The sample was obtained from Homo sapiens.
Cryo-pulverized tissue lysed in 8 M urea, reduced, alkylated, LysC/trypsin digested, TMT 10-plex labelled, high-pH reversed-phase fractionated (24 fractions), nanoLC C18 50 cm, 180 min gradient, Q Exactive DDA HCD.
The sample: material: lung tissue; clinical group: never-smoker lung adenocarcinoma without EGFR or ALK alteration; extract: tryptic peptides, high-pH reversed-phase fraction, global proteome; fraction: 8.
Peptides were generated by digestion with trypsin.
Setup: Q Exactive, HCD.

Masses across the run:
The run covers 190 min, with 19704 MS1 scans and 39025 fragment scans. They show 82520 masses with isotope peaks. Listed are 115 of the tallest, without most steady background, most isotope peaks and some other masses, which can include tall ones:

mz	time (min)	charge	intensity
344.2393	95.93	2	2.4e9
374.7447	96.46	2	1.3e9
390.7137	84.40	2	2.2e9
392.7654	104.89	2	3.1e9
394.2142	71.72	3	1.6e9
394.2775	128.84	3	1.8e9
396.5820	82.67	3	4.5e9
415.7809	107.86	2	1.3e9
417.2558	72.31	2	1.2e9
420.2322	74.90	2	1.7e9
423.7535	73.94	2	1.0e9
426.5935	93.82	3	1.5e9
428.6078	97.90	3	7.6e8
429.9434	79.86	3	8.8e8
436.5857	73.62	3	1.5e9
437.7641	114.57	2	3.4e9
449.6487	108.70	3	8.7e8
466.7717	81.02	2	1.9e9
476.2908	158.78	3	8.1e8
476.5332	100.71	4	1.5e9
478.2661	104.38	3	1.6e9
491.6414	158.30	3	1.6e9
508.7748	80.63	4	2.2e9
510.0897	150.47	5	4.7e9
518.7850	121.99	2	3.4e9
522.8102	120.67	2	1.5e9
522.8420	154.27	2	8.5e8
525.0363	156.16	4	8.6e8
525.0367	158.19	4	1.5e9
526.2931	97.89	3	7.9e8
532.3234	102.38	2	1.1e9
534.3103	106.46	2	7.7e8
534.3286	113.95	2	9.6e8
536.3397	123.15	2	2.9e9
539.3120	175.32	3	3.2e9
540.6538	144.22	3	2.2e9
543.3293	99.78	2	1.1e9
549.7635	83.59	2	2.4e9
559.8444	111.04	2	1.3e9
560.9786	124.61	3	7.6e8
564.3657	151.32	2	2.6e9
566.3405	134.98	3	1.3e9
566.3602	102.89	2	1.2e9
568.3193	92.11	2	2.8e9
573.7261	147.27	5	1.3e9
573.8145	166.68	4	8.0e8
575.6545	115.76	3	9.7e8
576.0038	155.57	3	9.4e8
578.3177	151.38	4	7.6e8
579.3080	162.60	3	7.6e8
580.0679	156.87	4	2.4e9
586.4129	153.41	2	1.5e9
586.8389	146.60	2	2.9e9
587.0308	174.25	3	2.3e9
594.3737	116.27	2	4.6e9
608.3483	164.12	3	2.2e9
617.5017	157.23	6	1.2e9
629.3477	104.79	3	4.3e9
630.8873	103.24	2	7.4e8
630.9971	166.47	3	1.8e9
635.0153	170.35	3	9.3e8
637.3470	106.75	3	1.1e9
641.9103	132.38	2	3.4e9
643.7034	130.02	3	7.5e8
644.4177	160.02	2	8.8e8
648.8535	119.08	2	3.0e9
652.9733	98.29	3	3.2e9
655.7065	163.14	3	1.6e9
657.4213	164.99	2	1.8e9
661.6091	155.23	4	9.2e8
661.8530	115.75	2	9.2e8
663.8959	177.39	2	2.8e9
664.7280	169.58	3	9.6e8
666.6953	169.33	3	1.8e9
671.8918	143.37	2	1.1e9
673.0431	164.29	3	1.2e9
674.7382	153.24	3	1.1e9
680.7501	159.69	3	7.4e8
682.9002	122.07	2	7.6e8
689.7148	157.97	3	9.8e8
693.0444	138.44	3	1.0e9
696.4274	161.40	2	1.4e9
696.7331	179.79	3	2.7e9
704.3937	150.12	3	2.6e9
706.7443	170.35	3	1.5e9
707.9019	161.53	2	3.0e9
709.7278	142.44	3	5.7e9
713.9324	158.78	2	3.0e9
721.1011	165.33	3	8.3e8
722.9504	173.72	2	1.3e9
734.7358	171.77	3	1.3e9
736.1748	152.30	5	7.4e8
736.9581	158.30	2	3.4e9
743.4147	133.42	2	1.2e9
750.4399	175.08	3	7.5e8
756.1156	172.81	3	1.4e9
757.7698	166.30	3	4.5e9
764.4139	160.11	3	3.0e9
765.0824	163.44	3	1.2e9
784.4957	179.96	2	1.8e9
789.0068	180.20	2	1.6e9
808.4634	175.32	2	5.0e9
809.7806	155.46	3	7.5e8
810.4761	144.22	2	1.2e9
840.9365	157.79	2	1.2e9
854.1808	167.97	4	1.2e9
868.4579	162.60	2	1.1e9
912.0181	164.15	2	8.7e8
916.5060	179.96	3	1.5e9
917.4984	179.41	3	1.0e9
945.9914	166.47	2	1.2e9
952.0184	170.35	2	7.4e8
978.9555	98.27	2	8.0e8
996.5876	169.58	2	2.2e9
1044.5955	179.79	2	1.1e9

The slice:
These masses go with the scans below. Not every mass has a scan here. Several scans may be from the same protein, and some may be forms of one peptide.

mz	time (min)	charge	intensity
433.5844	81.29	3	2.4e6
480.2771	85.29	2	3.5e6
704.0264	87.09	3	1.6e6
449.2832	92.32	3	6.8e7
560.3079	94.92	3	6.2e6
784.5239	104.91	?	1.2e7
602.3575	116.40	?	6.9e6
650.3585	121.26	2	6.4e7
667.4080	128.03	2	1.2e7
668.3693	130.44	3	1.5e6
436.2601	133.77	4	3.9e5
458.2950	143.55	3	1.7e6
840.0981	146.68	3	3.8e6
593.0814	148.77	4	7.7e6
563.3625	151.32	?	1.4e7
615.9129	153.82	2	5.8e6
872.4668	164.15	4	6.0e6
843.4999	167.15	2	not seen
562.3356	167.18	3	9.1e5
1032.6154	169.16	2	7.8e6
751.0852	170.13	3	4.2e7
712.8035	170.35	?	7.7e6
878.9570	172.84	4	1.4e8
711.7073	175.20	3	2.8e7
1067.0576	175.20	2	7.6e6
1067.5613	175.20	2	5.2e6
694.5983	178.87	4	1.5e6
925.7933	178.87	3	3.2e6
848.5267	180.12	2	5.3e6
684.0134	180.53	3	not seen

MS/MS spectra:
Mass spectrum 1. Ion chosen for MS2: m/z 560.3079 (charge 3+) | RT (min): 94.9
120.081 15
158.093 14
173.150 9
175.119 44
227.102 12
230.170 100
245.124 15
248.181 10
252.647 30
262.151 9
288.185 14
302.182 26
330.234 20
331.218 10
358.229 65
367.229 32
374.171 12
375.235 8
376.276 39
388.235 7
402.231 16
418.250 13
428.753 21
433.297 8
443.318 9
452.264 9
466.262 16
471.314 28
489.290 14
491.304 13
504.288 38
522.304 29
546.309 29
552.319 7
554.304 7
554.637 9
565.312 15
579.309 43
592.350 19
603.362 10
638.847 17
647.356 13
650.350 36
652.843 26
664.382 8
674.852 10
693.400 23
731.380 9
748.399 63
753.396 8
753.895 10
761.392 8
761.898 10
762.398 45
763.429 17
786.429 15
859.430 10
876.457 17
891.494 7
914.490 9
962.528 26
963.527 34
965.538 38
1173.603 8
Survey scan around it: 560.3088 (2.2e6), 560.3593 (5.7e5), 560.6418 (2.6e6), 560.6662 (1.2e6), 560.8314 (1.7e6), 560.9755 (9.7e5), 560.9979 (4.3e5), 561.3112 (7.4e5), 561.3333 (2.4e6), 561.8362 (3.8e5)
Candidate peptides:
1. [TMT6plex]-TSAGTRQPQ[Deamidated]FISR | 0.98
Protein: Vitronectin (VTN, P04004)
Interpreted peaks:
175.119  y1
262.151  y2
375.235  y3
522.304  y4
748.399  y6
876.457  y7
674.852  y12²⁺
331.218  b1
418.250  b2
489.290  b3
546.309  b4
647.356  b5
402.231  b6²⁺
466.262  b7²⁺
579.309  b9²⁺
652.843  b10²⁺
158.093  y1-NH3
245.124  y2-NH3
504.288  y4-H2O
252.647  y4-H2O²⁺
859.430  y7-NH3
1173.603  y10-NH3
786.429  b6-NH3
914.490  b7-NH3
554.304  precursor-H2O³⁺
554.637  precursor-NH3³⁺
227.102  int. PQ[Deamidated]
374.171  int. PQ[Deamidated]F
120.081  Imm-F
230.170  cleaved tag

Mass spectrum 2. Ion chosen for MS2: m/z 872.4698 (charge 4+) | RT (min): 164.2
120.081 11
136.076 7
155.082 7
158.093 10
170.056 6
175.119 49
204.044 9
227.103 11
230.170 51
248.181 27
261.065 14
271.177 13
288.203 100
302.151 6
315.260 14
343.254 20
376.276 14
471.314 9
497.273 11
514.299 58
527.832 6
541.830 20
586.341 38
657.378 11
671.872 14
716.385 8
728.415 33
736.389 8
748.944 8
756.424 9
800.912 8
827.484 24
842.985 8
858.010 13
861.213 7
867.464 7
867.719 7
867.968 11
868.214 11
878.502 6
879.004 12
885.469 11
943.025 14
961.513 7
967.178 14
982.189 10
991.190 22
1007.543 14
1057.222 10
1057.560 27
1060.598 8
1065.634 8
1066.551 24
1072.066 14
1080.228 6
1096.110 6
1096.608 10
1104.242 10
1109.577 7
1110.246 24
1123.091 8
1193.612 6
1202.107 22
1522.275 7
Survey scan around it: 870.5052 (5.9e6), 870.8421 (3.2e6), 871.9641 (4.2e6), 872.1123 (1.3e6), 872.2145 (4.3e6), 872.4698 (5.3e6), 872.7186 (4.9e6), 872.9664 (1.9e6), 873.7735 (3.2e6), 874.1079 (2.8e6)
Candidate peptides:
1. [TMT6plex]-LQDAAVVRPGFLSTAEEETLSRELEPELR at M+2 | 0.99
Protein: Alpha-ketoglutarate-dependent dioxygenase alkB homolog 7, mitochondrial (ALKBH7, Q9BT30)
Interpreted peaks:
175.119  y1
288.203  y2
514.299  y4
756.424  y6
885.469  y7
671.872  y11²⁺
736.389  y12²⁺
800.912  y13²⁺
1202.107  y21²⁺
967.178  y26³⁺
343.254  b1
471.314  b2
586.341  b3
657.378  b4
728.415  b5
827.484  b6
541.830  b8²⁺
748.944  b12²⁺
842.985  b14²⁺
878.502  b15²⁺
943.025  b16²⁺
1007.543  b17²⁺
1072.066  b18²⁺
867.464  b22³⁺
991.190  b25³⁺
1066.551  b27³⁺
1104.242  b28³⁺
158.093  y1-NH3
271.177  y2-NH3
497.273  y4-NH3
1065.634  b8-NH3
315.260  a1
867.719  precursor-NH3⁴⁺
155.082  int. PG
227.103  int. EP
302.151  int. PGF
120.081  Imm-F
230.170  cleaved tag
867.968  precursor-NH3⁴⁺+i
868.214  precursor-NH3⁴⁺+2i
879.004  b15²⁺+i

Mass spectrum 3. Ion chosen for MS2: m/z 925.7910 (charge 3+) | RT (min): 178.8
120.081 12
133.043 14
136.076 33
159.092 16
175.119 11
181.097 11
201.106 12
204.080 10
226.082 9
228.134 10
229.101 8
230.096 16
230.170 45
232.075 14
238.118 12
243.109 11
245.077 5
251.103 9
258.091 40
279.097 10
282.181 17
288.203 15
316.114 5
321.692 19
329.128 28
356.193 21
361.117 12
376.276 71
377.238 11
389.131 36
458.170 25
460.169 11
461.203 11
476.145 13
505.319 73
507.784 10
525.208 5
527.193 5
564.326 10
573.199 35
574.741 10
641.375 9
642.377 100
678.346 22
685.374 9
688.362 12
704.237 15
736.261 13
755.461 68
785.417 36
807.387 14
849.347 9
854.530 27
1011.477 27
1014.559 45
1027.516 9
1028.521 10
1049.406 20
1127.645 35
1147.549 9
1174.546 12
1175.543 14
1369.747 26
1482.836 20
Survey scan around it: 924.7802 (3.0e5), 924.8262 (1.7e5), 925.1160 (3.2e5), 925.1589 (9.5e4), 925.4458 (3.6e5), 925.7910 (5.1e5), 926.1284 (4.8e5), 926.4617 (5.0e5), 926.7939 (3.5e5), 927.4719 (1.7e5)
Candidate peptides:
1. [TMT6plex]-FWDEFGYLSANWNQPPSSELR at M+3 | 0.90
Protein: ATPase MORC2 (MORC2, Q9Y6X9)
Interpreted peaks:
175.119  y1
288.203  y2
688.362  y6
785.417  y7
1027.516  y9
377.238  b1
678.346  b3
807.387  b4
1011.477  b6
1174.546  b7
120.081  Imm-F
136.076  Imm-Y
159.092  Imm-W
230.170  cleaved tag
1028.521  y9+i
1175.543  b7+i

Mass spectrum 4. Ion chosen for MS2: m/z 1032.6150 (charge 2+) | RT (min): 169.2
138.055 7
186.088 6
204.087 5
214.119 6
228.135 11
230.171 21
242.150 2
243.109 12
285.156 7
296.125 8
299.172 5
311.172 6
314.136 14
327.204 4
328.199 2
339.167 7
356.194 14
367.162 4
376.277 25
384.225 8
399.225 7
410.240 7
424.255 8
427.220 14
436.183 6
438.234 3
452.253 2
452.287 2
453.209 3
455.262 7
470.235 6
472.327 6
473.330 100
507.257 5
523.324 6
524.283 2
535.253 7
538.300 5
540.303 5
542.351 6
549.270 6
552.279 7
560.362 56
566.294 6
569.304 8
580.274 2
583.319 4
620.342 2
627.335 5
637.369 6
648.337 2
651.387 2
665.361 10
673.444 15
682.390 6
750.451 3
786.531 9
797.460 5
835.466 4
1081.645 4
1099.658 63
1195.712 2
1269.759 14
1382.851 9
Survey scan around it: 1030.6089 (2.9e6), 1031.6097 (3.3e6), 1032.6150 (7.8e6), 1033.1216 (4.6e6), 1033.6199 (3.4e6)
Candidate peptides:
1. INAGLNVIGIPSEIISPK[TMT6plex] | 0.99
Protein: Pyruvate dehydrogenase phosphatase regulatory subunit, mitochondrial (PDPR, Q8NCN5)
Interpreted peaks:
376.277  y1
473.330  y2
560.362  y3
673.444  y4
786.531  y5
1099.658  y8
1269.759  y10
1382.851  y11
228.135  b2
299.172  b3
356.194  b4
583.319  b6
682.390  b7
542.351  y3-H2O
1081.645  y8-H2O
1195.712  y9-NH3
339.167  b4-NH3
452.253  b5-NH3
566.294  b6-NH3
665.361  b7-NH3
835.466  b9-NH3
328.199  a4
186.088  int. NA
214.119  int. NV
242.150  int. AGL
243.109  int. NAG
285.156  int. GLN
296.125  int. PSE-H2O
314.136  int. PSE
327.204  int. LNV
384.225  int. GLNV
427.220  int. IPSE
540.303  int. PSEII
627.335  int. PSEIIS
230.171  cleaved tag

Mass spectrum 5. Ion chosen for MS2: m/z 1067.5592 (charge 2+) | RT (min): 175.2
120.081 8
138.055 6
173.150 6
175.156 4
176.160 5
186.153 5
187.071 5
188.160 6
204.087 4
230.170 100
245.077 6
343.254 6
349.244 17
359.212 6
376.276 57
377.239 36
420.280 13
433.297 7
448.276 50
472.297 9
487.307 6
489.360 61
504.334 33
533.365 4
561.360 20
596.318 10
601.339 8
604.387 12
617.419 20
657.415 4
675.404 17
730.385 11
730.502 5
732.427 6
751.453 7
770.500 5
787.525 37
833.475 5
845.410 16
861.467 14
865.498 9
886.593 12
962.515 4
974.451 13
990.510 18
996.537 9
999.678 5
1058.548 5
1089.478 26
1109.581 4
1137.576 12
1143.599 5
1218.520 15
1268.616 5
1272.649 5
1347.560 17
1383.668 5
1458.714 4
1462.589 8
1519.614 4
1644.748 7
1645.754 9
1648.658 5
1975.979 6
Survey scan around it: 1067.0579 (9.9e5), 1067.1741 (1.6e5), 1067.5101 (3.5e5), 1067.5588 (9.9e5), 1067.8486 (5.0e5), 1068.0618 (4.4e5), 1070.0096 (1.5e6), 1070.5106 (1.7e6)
Candidate peptides:
1. [TMT6plex]-FALNGEEFMNFDLK[TMT6plex] at M+1 | 0.99
Protein: IgG receptor FcRn large subunit p51 (FCGRT, P55899)
Interpreted peaks:
376.276  y1
489.360  y2
604.387  y3
751.453  y4
865.498  y5
996.537  y6
1143.599  y7
1272.649  y8
1458.714  y10
377.239  b1
448.276  b2
561.360  b3
675.404  b4
732.427  b5
861.467  b6
990.510  b7
1137.576  b8
1268.616  b9
1644.748  b12
349.244  a1
420.280  a2
533.365  a3
833.475  a6
962.515  a7
1109.581  a8
1058.548  precursor-NH3²⁺
187.071  int. GE
120.081  Imm-F
230.170  cleaved tag
1645.754  b12+i

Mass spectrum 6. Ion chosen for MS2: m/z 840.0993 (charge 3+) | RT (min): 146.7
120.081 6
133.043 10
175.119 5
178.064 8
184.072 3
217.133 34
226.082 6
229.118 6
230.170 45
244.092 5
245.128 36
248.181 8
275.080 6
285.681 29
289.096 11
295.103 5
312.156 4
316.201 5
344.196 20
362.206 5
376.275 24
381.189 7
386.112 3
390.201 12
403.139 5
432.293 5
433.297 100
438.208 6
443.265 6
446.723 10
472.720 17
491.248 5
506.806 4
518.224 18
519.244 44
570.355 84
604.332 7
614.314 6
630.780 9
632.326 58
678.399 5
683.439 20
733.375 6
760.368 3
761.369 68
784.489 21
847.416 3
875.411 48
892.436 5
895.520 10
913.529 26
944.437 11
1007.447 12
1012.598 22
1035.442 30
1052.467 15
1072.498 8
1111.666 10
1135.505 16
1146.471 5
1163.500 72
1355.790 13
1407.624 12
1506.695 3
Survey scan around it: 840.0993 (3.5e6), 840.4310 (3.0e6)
Candidate peptides:
1. [TMT6plex]-C[Carbamidomethyl]ELENC[Carbamidomethyl]QPFVVETLHGK[TMT6plex] | 0.99
Protein: Amidophosphoribosyltransferase (PPAT, Q06203)
Interpreted peaks:
376.275  y1
433.297  y2
570.355  y3
285.681  y3²⁺
683.439  y4
784.489  y5
913.529  y6
1012.598  y7
506.806  y7²⁺
1111.666  y8
1355.790  y10
678.399  y10²⁺
390.201  b1
519.244  b2
632.326  b3
761.369  b4
875.411  b5
1035.442  b6
1163.500  b7
1407.624  b9
1506.695  b10
895.520  y6-H2O
614.314  b3-H2O
1146.471  b7-NH3
362.206  a1
491.248  a2
604.332  a3
733.375  a4
847.416  a5
1007.447  a6
1135.505  a7
217.133  int. PF-CO
226.082  int. EN-H2O
229.118  int. VE
244.092  int. EN
245.128  int. PF
275.080  int. NC[Carbamidomethyl]
289.096  int. C[Carbamidomethyl]Q
344.196  int. PFV
403.139  int. NC[Carbamidomethyl]Q
443.265  int. PFVV
120.081  Imm-F
133.043  Imm-C(cam)
230.170  cleaved tag

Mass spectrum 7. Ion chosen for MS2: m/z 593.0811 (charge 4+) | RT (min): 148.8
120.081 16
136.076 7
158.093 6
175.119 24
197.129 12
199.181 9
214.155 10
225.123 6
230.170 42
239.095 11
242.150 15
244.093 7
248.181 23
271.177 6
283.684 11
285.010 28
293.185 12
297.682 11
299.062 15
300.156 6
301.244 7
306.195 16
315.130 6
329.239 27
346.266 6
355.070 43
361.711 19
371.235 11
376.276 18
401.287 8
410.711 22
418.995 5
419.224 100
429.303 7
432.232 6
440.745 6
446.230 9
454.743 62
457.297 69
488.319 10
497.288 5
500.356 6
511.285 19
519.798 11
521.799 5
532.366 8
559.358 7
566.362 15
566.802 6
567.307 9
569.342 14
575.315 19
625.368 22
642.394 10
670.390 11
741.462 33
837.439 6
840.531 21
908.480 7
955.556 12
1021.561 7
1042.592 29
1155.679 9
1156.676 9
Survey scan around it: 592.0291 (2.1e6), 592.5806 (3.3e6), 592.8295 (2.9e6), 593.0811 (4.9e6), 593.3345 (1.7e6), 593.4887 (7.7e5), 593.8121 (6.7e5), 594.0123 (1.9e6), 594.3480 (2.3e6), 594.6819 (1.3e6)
Candidate peptides:
1. [TMT6plex]-VQHQDALQISDVVM[Oxidation]ASLLR at M+1 | 0.90
Protein: Importin subunit beta-1 (KPNB1, Q14974)
Interpreted peaks:
175.119  y1
401.287  y3
488.319  y4
559.358  y5
329.239  b1
457.297  b2
297.682  b3²⁺
361.711  b4²⁺
837.439  b5
419.224  b5²⁺
908.480  b6
454.743  b6²⁺
1021.561  b7
511.285  b7²⁺
575.315  b8²⁺
158.093  y1-NH3
271.177  y2-NH3
642.394  y6-CH4SO
741.462  y7-CH4SO
840.531  y8-CH4SO
955.556  y9-CH4SO
1042.592  y10-CH4SO
1155.679  y11-CH4SO
410.711  b5-NH3²⁺
446.230  b6-NH3²⁺
566.802  b8-NH3²⁺
301.244  a1
429.303  a2
566.362  a3
214.155  int. LQ-CO
242.150  int. LQ
244.093  int. QD
300.156  int. DAL
315.130  int. QDA
230.170  cleaved tag
567.307  b8-NH3²⁺+i
1156.676  y11-CH4SO+i

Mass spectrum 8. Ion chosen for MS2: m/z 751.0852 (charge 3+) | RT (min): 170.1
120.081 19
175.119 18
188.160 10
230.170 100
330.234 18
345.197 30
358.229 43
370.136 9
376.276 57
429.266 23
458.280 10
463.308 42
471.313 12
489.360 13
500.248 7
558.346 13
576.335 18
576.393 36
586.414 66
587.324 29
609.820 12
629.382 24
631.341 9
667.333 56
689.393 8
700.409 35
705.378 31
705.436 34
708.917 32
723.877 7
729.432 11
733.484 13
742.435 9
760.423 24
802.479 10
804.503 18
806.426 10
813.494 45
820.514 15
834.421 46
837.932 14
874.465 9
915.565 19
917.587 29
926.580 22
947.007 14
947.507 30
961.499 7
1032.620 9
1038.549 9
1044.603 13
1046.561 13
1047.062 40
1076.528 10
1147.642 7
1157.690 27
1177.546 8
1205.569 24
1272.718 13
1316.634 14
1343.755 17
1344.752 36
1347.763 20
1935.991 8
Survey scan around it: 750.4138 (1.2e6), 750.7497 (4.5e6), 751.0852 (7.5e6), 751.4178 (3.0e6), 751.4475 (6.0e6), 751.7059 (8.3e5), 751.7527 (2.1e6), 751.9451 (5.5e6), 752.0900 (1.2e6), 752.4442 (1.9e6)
Candidate peptides:
1. [TMT6plex]-QLSAMNSDELISFPLK[TMT6plex] | 0.99
Protein: ATPase MORC2 (MORC2, Q9Y6X9)
Interpreted peaks:
376.276  y1
489.360  y2
586.414  y3
733.484  y4
820.514  y5
689.393  y10²⁺
947.507  y15²⁺
358.229  b1
471.313  b2
558.346  b3
629.382  b4
760.423  b5
874.465  b6
961.499  b7
1076.528  b8
1205.569  b9
330.234  a1
120.081  Imm-F
230.170  cleaved tag
Probably mixed in: [TMT6plex]-QAFEELRDDLVELSK[TMT6plex], 3+, precursor 750.75. Ions: b2 429.266, y2 463.308, b3 576.335, y3 576.393, b4 705.378, y4 705.436, y5 804.503, b5 834.421, y6 917.587, y7 1032.620, y8 1147.642

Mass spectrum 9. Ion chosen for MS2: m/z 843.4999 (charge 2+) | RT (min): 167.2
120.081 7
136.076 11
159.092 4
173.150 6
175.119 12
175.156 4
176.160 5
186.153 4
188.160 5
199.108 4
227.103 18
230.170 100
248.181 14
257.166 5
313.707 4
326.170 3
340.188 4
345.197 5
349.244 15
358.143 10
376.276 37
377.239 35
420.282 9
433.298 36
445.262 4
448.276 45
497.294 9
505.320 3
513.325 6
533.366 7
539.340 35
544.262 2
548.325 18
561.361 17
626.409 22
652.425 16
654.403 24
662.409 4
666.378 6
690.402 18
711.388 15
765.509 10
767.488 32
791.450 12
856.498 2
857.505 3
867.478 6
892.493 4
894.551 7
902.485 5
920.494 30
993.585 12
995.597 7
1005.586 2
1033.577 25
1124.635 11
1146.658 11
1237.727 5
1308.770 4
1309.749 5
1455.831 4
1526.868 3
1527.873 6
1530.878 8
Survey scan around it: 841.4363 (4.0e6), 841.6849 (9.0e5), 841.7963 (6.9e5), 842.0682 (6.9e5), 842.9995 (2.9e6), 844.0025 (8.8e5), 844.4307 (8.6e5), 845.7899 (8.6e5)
Candidate peptides:
1. [TMT6plex]-FAIETELIYK[TMT6plex] at M+1 | 0.99
Protein: ATPase MORC2 (MORC2, Q9Y6X9)
Interpreted peaks:
376.276  y1
539.340  y2
652.425  y3
765.509  y4
894.551  y5
995.597  y6
1124.635  y7
1237.727  y8
1308.770  y9
377.239  b1
448.276  b2
561.361  b3
690.402  b4
791.450  b5
920.494  b6
1033.577  b7
1146.658  b8
902.485  b6-H2O
349.244  a1
420.282  a2
533.366  a3
662.409  a4
892.493  a6
1005.586  a7
120.081  Imm-F
136.076  Imm-Y
230.170  cleaved tag

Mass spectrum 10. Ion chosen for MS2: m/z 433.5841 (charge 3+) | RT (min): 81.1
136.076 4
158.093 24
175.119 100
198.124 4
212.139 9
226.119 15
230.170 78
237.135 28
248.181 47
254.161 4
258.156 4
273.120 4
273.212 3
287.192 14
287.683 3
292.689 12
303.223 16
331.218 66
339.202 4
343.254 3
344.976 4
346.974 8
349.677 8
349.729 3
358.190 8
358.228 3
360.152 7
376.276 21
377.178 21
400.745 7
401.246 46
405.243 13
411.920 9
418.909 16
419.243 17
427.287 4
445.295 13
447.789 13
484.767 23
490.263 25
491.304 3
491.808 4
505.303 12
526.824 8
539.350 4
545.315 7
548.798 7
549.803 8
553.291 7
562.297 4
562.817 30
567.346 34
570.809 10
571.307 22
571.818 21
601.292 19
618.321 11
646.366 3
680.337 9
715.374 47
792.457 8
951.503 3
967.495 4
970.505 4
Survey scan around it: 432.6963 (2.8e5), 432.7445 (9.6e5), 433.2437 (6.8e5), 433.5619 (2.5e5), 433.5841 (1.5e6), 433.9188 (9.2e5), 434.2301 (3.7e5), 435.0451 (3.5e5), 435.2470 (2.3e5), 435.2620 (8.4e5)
Candidate peptides:
1. [TMT6plex]-TPRPQLSDR | 0.99
Protein: Atypical kinase COQ8B, mitochondrial (COQ8B, Q96D53)
Interpreted peaks:
175.119  y1
377.178  y3
490.263  y4
618.321  y5
715.374  y6
358.190  y6²⁺
484.767  y8²⁺
331.218  b1
292.689  b3²⁺
405.243  b5²⁺
505.303  b7²⁺
562.817  b8²⁺
158.093  y1-NH3
273.120  y2-NH3
360.152  y3-NH3
601.292  y5-NH3
349.677  y6-NH3²⁺
951.503  y8-NH3
567.346  b3-NH3
792.457  b5-NH3
303.223  a1
198.124  int. PQ-CO
226.119  int. PQ
254.161  int. PR
339.202  int. PQL
230.170  cleaved tag

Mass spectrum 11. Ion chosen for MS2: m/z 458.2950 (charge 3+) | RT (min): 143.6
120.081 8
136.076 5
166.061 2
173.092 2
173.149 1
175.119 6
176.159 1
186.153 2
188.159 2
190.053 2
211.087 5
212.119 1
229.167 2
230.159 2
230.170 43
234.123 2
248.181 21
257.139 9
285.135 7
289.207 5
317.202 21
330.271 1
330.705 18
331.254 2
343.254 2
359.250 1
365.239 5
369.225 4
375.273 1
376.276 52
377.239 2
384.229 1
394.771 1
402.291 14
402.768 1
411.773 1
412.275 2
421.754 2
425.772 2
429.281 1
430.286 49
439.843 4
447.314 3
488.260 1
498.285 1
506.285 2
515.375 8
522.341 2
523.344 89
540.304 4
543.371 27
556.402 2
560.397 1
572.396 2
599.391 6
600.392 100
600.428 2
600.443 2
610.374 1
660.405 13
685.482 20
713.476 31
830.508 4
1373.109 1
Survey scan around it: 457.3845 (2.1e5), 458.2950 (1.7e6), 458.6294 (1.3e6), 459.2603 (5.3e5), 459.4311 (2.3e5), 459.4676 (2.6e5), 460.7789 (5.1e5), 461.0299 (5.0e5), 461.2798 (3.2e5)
Candidate peptides:
1. [TMT6plex]-SLIGLHFK[TMT6plex] | 0.99
Protein: Protein mago nashi homolog (MAGOH, P61326) (or a close relative)
Interpreted peaks:
376.276  y1
523.344  y2
660.405  y3
330.705  y3²⁺
830.508  y5
317.202  b1
430.286  b2
543.371  b3
600.392  b4
713.476  b5
425.772  b6²⁺
359.250  y1-NH3
412.275  b2-H2O
289.207  a1
402.291  a2
515.375  a3
572.396  a4
685.482  a5
257.139  int. HF-CO
285.135  int. HF
120.081  Imm-F
230.170  cleaved tag

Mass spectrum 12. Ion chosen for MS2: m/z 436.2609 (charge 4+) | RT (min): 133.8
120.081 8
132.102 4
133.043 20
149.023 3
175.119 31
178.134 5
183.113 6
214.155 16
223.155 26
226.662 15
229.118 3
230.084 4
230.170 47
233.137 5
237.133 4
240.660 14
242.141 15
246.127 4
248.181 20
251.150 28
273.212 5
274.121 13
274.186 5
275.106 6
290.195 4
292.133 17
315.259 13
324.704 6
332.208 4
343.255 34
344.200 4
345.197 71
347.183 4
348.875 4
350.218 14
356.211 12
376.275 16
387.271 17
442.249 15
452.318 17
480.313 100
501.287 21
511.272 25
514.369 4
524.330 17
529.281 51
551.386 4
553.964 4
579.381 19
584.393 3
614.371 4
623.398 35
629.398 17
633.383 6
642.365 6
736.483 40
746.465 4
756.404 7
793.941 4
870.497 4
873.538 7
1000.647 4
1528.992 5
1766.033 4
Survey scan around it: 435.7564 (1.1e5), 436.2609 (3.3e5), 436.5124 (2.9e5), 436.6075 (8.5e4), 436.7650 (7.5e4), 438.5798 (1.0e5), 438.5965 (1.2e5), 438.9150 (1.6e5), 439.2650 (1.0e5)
Candidate peptides:
1. [TMT6plex]-DPSLNLHIVHLVR | 0.99
Protein: Carbohydrate sulfotransferase 4 (CHST4, Q8NCG5)
Interpreted peaks:
175.119  y1
274.186  y2
387.271  y3
524.330  y4
623.398  y5
736.483  y6
873.538  y7
345.197  b1
442.249  b2
529.281  b3
642.365  b4
756.404  b5
511.272  b3-H2O
501.287  a3
614.371  a4
350.218  int. HIV
230.170  cleaved tag

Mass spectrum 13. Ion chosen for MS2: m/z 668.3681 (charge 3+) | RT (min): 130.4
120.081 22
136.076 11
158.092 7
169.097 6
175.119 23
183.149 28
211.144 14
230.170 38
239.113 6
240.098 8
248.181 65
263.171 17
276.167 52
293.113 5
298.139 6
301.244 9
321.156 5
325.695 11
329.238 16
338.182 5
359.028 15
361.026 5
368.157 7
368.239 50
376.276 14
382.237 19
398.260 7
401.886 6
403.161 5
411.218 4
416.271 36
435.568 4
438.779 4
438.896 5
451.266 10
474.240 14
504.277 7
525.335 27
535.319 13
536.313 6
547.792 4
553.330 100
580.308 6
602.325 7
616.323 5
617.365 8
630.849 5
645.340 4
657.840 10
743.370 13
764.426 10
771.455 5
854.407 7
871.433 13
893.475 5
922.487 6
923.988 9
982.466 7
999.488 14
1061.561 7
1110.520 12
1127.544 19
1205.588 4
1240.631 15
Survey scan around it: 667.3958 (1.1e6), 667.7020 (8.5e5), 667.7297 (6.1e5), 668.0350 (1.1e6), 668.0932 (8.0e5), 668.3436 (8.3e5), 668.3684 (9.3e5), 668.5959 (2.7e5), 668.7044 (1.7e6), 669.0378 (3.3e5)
Candidate peptides:
1. [TMT6plex]-VSHPLLQQQYELYR | 0.99
Protein: Protein mono-ADP-ribosyltransferase PARP10 (PARP10, Q53GL7)
Interpreted peaks:
175.119  y1
338.182  y2
451.266  y3
580.308  y4
743.370  y5
871.433  y6
999.488  y7
1127.544  y8
1240.631  y9
329.238  b1
416.271  b2
553.330  b3
325.695  b4²⁺
382.237  b5²⁺
438.779  b6²⁺
158.092  y1-NH3
321.156  y2-NH3
854.407  y6-NH3
982.466  y7-NH3
1110.520  y8-NH3
398.260  b2-H2O
535.319  b3-H2O
301.244  a1
525.335  a3
183.149  int. PL-CO
211.144  int. PL
293.113  int. YE
136.076  Imm-Y
230.170  cleaved tag

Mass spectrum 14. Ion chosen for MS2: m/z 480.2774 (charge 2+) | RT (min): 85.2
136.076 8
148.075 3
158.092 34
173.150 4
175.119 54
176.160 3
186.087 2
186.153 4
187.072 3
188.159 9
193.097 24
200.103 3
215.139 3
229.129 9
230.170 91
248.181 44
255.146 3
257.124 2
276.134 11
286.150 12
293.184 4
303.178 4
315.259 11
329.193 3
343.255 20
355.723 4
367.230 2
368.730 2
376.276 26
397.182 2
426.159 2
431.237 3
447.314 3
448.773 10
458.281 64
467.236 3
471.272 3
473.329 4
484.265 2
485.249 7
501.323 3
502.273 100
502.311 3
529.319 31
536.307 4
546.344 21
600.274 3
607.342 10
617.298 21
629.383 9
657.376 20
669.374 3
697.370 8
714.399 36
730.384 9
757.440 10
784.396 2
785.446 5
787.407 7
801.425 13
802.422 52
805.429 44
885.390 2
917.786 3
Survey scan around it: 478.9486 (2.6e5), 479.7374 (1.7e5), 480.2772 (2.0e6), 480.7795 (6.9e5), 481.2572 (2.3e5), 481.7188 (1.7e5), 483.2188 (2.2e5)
Candidate peptides:
1. [TMT6plex]-LDAQGAR | 0.99
Protein: Pyruvate dehydrogenase phosphatase regulatory subunit, mitochondrial (PDPR, Q8NCN5)
Interpreted peaks:
175.119  y1
303.178  y3
431.237  y4
502.273  y5
617.298  y6
343.255  b1
458.281  b2
529.319  b3
657.376  b4
714.399  b5
158.092  y1-NH3
229.129  y2-NH3
286.150  y3-NH3
485.249  y5-NH3
600.274  y6-NH3
697.370  b5-NH3
315.259  a1
501.323  a3
629.383  a4
471.272  precursor-H2O²⁺
186.087  int. QG
187.072  int. DA
200.103  int. AQ
257.124  int. AQG
230.170  cleaved tag

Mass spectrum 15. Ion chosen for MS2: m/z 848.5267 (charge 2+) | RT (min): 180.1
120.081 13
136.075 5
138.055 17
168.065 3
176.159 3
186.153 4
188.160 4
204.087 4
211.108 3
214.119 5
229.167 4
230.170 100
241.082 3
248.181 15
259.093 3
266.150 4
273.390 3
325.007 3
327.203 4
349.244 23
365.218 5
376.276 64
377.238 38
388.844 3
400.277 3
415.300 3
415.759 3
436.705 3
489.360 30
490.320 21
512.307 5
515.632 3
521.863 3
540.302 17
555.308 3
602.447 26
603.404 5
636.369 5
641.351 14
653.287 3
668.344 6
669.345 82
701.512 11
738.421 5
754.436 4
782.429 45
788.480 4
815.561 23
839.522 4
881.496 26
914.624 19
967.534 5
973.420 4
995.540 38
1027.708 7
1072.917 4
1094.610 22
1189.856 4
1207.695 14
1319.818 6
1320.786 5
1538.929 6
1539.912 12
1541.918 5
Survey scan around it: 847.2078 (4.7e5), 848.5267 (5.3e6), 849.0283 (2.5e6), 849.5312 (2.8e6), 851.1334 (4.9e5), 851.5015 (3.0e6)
Candidate peptides:
1. [TMT6plex]-FYEIVNVLLK[TMT6plex] | 0.99
Protein: Spatacsin (SPG11, Q96JI7)
Interpreted peaks:
376.276  y1
489.360  y2
602.447  y3
701.512  y4
815.561  y5
914.624  y6
1027.708  y7
1319.818  y9
377.238  b1
540.302  b2
669.345  b3
782.429  b4
881.496  b5
995.540  b6
1094.610  b7
1207.695  b8
1320.786  b9
349.244  a1
512.307  a2
641.351  a3
754.436  a4
839.522  precursor-H2O²⁺
214.119  int. VN
327.203  int. IVN
120.081  Imm-F
136.075  Imm-Y
230.170  cleaved tag

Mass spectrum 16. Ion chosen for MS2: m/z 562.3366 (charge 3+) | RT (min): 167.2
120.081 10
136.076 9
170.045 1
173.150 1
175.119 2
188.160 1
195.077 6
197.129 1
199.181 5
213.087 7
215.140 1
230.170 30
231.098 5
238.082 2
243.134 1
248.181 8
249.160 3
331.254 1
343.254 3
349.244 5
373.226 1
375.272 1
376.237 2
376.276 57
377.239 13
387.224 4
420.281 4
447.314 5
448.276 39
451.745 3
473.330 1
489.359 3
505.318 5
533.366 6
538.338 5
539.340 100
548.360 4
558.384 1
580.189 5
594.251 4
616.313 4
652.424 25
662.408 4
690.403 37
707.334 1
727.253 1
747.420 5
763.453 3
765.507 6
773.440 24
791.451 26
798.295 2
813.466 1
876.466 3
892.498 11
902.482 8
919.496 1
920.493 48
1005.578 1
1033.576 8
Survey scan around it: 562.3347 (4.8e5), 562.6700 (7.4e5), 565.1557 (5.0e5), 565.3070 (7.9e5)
Candidate peptides:
1. [TMT6plex]-FAIETELIYK[TMT6plex] | 0.99
Protein: ATPase MORC2 (MORC2, Q9Y6X9)
Interpreted peaks:
376.276  y1
539.340  y2
652.424  y3
765.507  y4
377.239  b1
448.276  b2
690.403  b4
791.451  b5
920.493  b6
1033.576  b7
773.440  b5-H2O
902.482  b6-H2O
349.244  a1
420.281  a2
533.366  a3
662.408  a4
763.453  a5
892.498  a6
1005.578  a7
213.087  int. ET-H2O
215.140  int. IE-CO
231.098  int. ET
243.134  int. IE
120.081  Imm-F
136.076  Imm-Y
230.170  cleaved tag

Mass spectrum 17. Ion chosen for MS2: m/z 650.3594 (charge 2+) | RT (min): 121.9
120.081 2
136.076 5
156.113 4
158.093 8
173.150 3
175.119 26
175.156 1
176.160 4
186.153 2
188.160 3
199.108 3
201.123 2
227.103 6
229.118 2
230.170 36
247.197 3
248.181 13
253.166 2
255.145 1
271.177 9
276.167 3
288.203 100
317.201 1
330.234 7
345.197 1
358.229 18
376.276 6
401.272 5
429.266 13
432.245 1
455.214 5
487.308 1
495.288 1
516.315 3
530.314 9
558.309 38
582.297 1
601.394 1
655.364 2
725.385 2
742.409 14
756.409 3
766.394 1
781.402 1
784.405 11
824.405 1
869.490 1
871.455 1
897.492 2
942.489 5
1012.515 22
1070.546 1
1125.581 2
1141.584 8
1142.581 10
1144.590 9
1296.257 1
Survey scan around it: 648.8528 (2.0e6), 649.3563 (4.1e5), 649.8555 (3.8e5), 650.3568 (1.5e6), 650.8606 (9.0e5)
Candidate peptides:
1. [TMT6plex]-QAEPELDLR | 0.99
Protein: Calpastatin (CAST, P20810)
Interpreted peaks:
175.119  y1
288.203  y2
516.315  y4
742.409  y6
871.455  y7
942.489  y8
358.229  b1
429.266  b2
558.309  b3
655.364  b4
784.405  b5
897.492  b6
1012.515  b7
158.093  y1-NH3
271.177  y2-NH3
725.385  y6-NH3
766.394  b5-H2O
330.234  a1
401.272  a2
530.314  a3
756.409  a5
869.490  a6
199.108  int. EP-CO
201.123  int. LD-CO
227.103  int. EP
229.118  int. LD
455.214  int. PELD
230.170  cleaved tag

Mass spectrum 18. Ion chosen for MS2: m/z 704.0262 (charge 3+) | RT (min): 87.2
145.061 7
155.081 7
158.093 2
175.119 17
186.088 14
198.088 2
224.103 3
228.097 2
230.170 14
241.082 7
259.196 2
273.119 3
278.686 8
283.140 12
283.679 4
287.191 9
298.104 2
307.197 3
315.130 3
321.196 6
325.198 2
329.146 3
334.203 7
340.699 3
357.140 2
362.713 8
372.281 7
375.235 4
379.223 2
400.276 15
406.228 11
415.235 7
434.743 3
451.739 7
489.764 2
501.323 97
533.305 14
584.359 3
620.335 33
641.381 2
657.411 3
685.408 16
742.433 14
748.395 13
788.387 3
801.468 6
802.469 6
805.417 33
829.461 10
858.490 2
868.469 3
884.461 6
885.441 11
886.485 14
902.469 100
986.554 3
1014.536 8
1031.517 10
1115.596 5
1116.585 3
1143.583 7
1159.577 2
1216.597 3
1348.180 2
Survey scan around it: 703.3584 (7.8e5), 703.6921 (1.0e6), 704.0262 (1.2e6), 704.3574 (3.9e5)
Candidate peptides:
1. [TMT6plex]-GIM[Oxidation]TTGSGQEPGQSGTSLR at M+1 | 0.90
Protein: Protein mono-ADP-ribosyltransferase PARP10 (PARP10, Q53GL7)
Interpreted peaks:
175.119  y1
375.235  y3
533.305  y5
620.335  y6
748.395  y7
805.417  y8
902.469  y9
451.739  y9²⁺
1031.517  y10
1159.577  y11
1216.597  y12
287.191  b1
400.276  b2
158.093  y1-NH3
788.387  y8-NH3
884.461  y9-H2O
885.441  y9-NH3
584.359  b4-CH4SO
685.408  b5-CH4SO
742.433  b6-CH4SO
829.461  b7-CH4SO
886.485  b8-CH4SO
1014.536  b9-CH4SO
1143.583  b10-CH4SO
259.196  a1
372.281  a2
145.061  int. GS
155.081  int. PG
186.088  int. GQ
273.119  int. SGQ
283.140  int. PGQ
315.130  int. GQE
230.170  cleaved tag

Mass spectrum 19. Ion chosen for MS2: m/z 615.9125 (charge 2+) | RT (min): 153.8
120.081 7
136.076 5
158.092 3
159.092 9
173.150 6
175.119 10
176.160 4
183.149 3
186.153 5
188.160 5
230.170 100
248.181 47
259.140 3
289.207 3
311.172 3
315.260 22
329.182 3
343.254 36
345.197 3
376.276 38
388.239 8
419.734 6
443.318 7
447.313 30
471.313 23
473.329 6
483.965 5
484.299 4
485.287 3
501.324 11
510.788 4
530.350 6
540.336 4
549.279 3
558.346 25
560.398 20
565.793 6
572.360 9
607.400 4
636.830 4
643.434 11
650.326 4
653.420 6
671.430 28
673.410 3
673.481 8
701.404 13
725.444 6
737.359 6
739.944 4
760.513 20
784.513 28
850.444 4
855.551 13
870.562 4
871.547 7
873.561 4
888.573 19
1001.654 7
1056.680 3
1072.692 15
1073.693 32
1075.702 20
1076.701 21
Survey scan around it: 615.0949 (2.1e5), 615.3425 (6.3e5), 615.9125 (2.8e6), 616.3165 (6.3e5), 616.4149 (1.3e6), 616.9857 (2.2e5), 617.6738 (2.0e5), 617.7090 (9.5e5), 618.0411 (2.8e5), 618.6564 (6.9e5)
Candidate peptides:
1. [TMT6plex]-LQSLLAK[TMT6plex] | 0.99
Protein: Cytoplasmic dynein 1 light intermediate chain 1 (DYNC1LI1, Q9Y6G9)
Interpreted peaks:
376.276  y1
447.313  y2
560.398  y3
673.481  y4
760.513  y5
888.573  y6
343.254  b1
471.313  b2
558.346  b3
671.430  b4
784.513  b5
855.551  b6
870.562  y6-H2O
871.547  y6-NH3
540.336  b3-H2O
653.420  b4-H2O
315.260  a1
443.318  a2
530.350  a3
643.434  a4
607.400  precursor-NH3²⁺
311.172  int. QSL-H2O
329.182  int. QSL
230.170  cleaved tag

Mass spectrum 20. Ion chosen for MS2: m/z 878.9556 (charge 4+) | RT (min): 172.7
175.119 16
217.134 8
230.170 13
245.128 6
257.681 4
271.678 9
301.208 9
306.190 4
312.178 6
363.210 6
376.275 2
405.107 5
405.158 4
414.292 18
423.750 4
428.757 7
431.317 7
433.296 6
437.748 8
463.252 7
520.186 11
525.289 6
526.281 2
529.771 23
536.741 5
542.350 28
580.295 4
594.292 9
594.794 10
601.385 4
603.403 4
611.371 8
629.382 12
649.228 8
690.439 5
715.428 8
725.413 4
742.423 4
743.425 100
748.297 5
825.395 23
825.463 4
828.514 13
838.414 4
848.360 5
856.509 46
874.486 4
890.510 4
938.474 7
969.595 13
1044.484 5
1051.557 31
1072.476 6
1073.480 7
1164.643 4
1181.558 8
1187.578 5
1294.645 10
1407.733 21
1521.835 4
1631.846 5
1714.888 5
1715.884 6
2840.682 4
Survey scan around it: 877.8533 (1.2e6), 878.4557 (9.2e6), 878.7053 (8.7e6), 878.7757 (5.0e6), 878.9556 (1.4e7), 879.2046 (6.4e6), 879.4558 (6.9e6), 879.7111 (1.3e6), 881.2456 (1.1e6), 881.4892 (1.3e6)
Candidate peptides:
1. [TMT6plex]-ALQSNIIPFC[Carbamidomethyl]DEVM[Oxidation]QLLLENLGNENVHR at M+1 | 0.80
2. [TMT6plex]-ALQSNIIP[Oxidation]FC[Carbamidomethyl]DEVMQLLLENLGNENVHR at M+1 | 0.20
The peaks do not settle the modification site.
Protein: Importin subunit beta-1 (KPNB1, Q14974)
Interpreted peaks (best match):
175.119  y1
312.178  y2
525.289  y4
825.395  y7
938.474  y8
1181.558  y10
1294.645  y11
1407.733  y12
301.208  b1
414.292  b2
542.350  b3
629.382  b4
743.425  b5
856.509  b6
969.595  b7
1631.846  y14-NH3
611.371  b4-H2O
725.413  b5-H2O
601.385  a4
715.428  a5
828.514  a6
217.134  int. PF-CO
245.128  int. PF
405.107  int. C[Carbamidomethyl]DE
405.158  int. PFC[Carbamidomethyl]
520.186  int. PFC[Carbamidomethyl]D
649.228  int. PFC[Carbamidomethyl]DE
748.297  int. PFC[Carbamidomethyl]DEV
230.170  cleaved tag

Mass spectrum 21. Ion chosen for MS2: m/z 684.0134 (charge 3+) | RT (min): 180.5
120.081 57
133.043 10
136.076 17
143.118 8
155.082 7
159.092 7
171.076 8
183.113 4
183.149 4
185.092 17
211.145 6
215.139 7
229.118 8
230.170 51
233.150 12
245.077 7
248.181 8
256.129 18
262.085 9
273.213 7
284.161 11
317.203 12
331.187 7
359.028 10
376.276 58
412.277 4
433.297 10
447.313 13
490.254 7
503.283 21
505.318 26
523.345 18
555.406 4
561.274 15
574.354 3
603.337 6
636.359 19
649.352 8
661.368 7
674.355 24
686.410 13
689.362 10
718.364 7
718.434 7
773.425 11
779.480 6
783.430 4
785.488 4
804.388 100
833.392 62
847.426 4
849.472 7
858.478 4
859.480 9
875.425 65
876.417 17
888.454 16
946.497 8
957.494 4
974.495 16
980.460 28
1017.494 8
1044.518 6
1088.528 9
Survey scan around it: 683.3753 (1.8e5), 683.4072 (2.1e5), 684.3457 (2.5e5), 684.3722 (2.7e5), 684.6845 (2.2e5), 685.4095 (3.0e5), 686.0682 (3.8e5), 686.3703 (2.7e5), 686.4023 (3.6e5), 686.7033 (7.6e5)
Candidate peptides:
1. [TMT6plex]-MEIDDFLSSFMEK[TMT6plex] | 0.99
Protein: Vacuolar protein sorting-associated protein 37A (VPS37A, Q8NEZ2)
Interpreted peaks:
376.276  y1
505.318  y2
636.359  y3
783.430  y4
957.494  y6
490.254  b2
603.337  b3
718.364  b4
833.392  b5
980.460  b6
120.081  Imm-F
230.170  cleaved tag

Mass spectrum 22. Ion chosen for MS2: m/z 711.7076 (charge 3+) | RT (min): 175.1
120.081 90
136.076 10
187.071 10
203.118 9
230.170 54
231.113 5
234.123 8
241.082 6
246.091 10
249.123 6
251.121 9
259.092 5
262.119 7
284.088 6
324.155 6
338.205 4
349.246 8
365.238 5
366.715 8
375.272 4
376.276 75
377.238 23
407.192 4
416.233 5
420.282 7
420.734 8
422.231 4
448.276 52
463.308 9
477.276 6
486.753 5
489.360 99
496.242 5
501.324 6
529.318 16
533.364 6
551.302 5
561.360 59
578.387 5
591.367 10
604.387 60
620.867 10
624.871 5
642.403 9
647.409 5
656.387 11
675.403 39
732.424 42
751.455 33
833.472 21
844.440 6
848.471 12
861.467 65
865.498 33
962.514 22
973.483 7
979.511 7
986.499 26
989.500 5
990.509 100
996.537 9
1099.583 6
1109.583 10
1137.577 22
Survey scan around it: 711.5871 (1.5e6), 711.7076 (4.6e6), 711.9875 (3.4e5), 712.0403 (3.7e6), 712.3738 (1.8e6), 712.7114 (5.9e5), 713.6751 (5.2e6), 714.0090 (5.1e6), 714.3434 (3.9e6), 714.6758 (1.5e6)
Candidate peptides:
1. [TMT6plex]-FALNGEEFMNFDLK[TMT6plex] | 0.99
Protein: IgG receptor FcRn large subunit p51 (FCGRT, P55899)
Interpreted peaks:
376.276  y1
489.360  y2
604.387  y3
751.455  y4
865.498  y5
996.537  y6
377.238  b1
448.276  b2
561.360  b3
675.403  b4
732.424  b5
861.467  b6
990.509  b7
1137.577  b8
848.471  y5-NH3
979.511  y6-NH3
844.440  b6-NH3
973.483  b7-NH3
349.246  a1
420.282  a2
533.364  a3
647.409  a4
833.472  a6
962.514  a7
1109.583  a8
187.071  int. GE
234.123  int. NF-CO
241.082  int. EE-H2O
246.091  int. MN
259.092  int. EE
262.119  int. NF
120.081  Imm-F
230.170  cleaved tag

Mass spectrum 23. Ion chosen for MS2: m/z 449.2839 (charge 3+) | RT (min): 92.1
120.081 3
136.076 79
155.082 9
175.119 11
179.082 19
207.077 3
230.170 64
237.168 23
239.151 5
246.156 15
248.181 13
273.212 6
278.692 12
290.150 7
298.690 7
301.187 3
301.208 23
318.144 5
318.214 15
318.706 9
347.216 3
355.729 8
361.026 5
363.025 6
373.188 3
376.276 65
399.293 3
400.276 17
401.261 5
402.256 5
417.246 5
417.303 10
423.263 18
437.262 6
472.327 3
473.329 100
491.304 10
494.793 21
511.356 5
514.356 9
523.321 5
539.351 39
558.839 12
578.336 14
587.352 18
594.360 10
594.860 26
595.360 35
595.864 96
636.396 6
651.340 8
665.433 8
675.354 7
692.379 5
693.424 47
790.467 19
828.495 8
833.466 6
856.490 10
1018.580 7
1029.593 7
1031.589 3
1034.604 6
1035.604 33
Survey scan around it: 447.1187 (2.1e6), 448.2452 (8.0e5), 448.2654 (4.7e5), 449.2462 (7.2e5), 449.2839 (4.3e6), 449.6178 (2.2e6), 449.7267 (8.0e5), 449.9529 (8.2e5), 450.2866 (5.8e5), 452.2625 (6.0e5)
Candidate peptides:
1. [TMT6plex]-AVRPGYPK[TMT6plex] | 0.99
Protein: Vitronectin (VTN, P04004)
Interpreted peaks:
376.276  y1
473.329  y2
237.168  y2²⁺
636.396  y3
790.467  y5
523.321  y7²⁺
301.208  b1
400.276  b2
278.692  b3²⁺
355.729  b5²⁺
437.262  b6²⁺
539.351  b3-NH3
318.214  b4-H2O²⁺
856.490  b6-NH3
273.212  a1
155.082  int. PG
318.144  int. PGY
136.076  Imm-Y
230.170  cleaved tag

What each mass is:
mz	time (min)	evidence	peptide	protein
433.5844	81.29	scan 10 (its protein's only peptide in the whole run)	[TMT6plex]-TPRPQLSDR	COQ8B (rests on one peptide)
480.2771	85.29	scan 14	[TMT6plex]-LDAQGAR	PDPR
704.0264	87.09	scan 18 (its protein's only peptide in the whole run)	[TMT6plex]-GIM[Oxidation]TTGSGQEPGQSGTSLR at M+1	PARP10 (rests on one peptide)
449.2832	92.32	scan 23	[TMT6plex]-AVRPGYPK[TMT6plex]	VTN
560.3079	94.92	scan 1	[TMT6plex]-TSAGTRQPQ[Deamidated]FISR	VTN
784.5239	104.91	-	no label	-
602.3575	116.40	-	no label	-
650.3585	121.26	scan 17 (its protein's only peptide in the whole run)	[TMT6plex]-QAEPELDLR	CAST (rests on one peptide)
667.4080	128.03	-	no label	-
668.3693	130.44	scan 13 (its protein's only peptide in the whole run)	[TMT6plex]-VSHPLLQQQYELYR	PARP10 (rests on one peptide)
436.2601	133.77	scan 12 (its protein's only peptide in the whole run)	[TMT6plex]-DPSLNLHIVHLVR	CHST4 (rests on one peptide)
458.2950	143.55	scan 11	[TMT6plex]-SLIGLHFK[TMT6plex]	MAGOH (or a close relative)
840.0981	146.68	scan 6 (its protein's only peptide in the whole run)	[TMT6plex]-C[Carbamidomethyl]ELENC[Carbamidomethyl]QPFVVETLHGK[TMT6plex]	PPAT (rests on one peptide)
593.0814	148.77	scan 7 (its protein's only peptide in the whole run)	[TMT6plex]-VQHQDALQISDVVM[Oxidation]ASLLR at M+1	KPNB1 (rests on one peptide)
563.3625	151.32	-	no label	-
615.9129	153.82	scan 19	[TMT6plex]-LQSLLAK[TMT6plex]	DYNC1LI1
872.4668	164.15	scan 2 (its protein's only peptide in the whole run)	[TMT6plex]-LQDAAVVRPGFLSTAEEETLSRELEPELR at M+2	ALKBH7 (rests on one peptide)
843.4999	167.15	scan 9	[TMT6plex]-FAIETELIYK[TMT6plex] at M+1	MORC2
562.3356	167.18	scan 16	[TMT6plex]-FAIETELIYK[TMT6plex]	MORC2
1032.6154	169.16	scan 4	INAGLNVIGIPSEIISPK[TMT6plex]	PDPR
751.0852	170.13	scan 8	[TMT6plex]-QLSAMNSDELISFPLK[TMT6plex]	MORC2
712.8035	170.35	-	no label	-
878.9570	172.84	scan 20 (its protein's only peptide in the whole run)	[TMT6plex]-ALQSNIIPFC[Carbamidomethyl]DEVM[Oxidation]QLLLENLGNENVHR at M+1 (site uncertain)	KPNB1 (rests on one peptide)
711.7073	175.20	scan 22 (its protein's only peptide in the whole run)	[TMT6plex]-FALNGEEFMNFDLK[TMT6plex]	FCGRT (rests on one peptide)
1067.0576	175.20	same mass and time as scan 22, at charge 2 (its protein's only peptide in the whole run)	[TMT6plex]-FALNGEEFMNFDLK[TMT6plex]	FCGRT (rests on one peptide)
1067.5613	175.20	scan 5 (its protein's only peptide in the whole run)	[TMT6plex]-FALNGEEFMNFDLK[TMT6plex] at M+1	FCGRT (rests on one peptide)
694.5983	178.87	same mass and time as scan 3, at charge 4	[TMT6plex]-FWDEFGYLSANWNQPPSSELR at M+3	MORC2
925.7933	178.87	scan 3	[TMT6plex]-FWDEFGYLSANWNQPPSSELR at M+3	MORC2
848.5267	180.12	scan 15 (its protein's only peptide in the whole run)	[TMT6plex]-FYEIVNVLLK[TMT6plex]	SPG11 (rests on one peptide)
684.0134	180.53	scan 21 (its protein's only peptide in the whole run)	[TMT6plex]-MEIDDFLSSFMEK[TMT6plex]	VPS37A (rests on one peptide)

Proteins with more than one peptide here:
- Scans 1 and 23: 2 peptides of Vitronectin (VTN, P04004). These scans cover residues 187-194 and 325-337 of its 478 residues.
- Scans 3, 8, 9 and 16: 3 peptides of ATPase MORC2 (MORC2, Q9Y6X9). These scans cover residues 165-174, 464-484 and 933-948 of its 1032 residues.
- Scans 4 and 14: 2 peptides of Pyruvate dehydrogenase phosphatase regulatory subunit, mitochondrial (PDPR, Q8NCN5). These scans cover residues 143-160 and 466-472 of its 879 residues.
- Scans 7 and 20: 2 peptides of Importin subunit beta-1 (KPNB1, Q14974). These scans cover residues 595-613 and 680-707 of its 876 residues.
- Scans 13 and 18: 2 peptides of Protein mono-ADP-ribosyltransferase PARP10 (PARP10, Q53GL7). These scans cover residues 318-336 and 856-869 of its 1025 residues.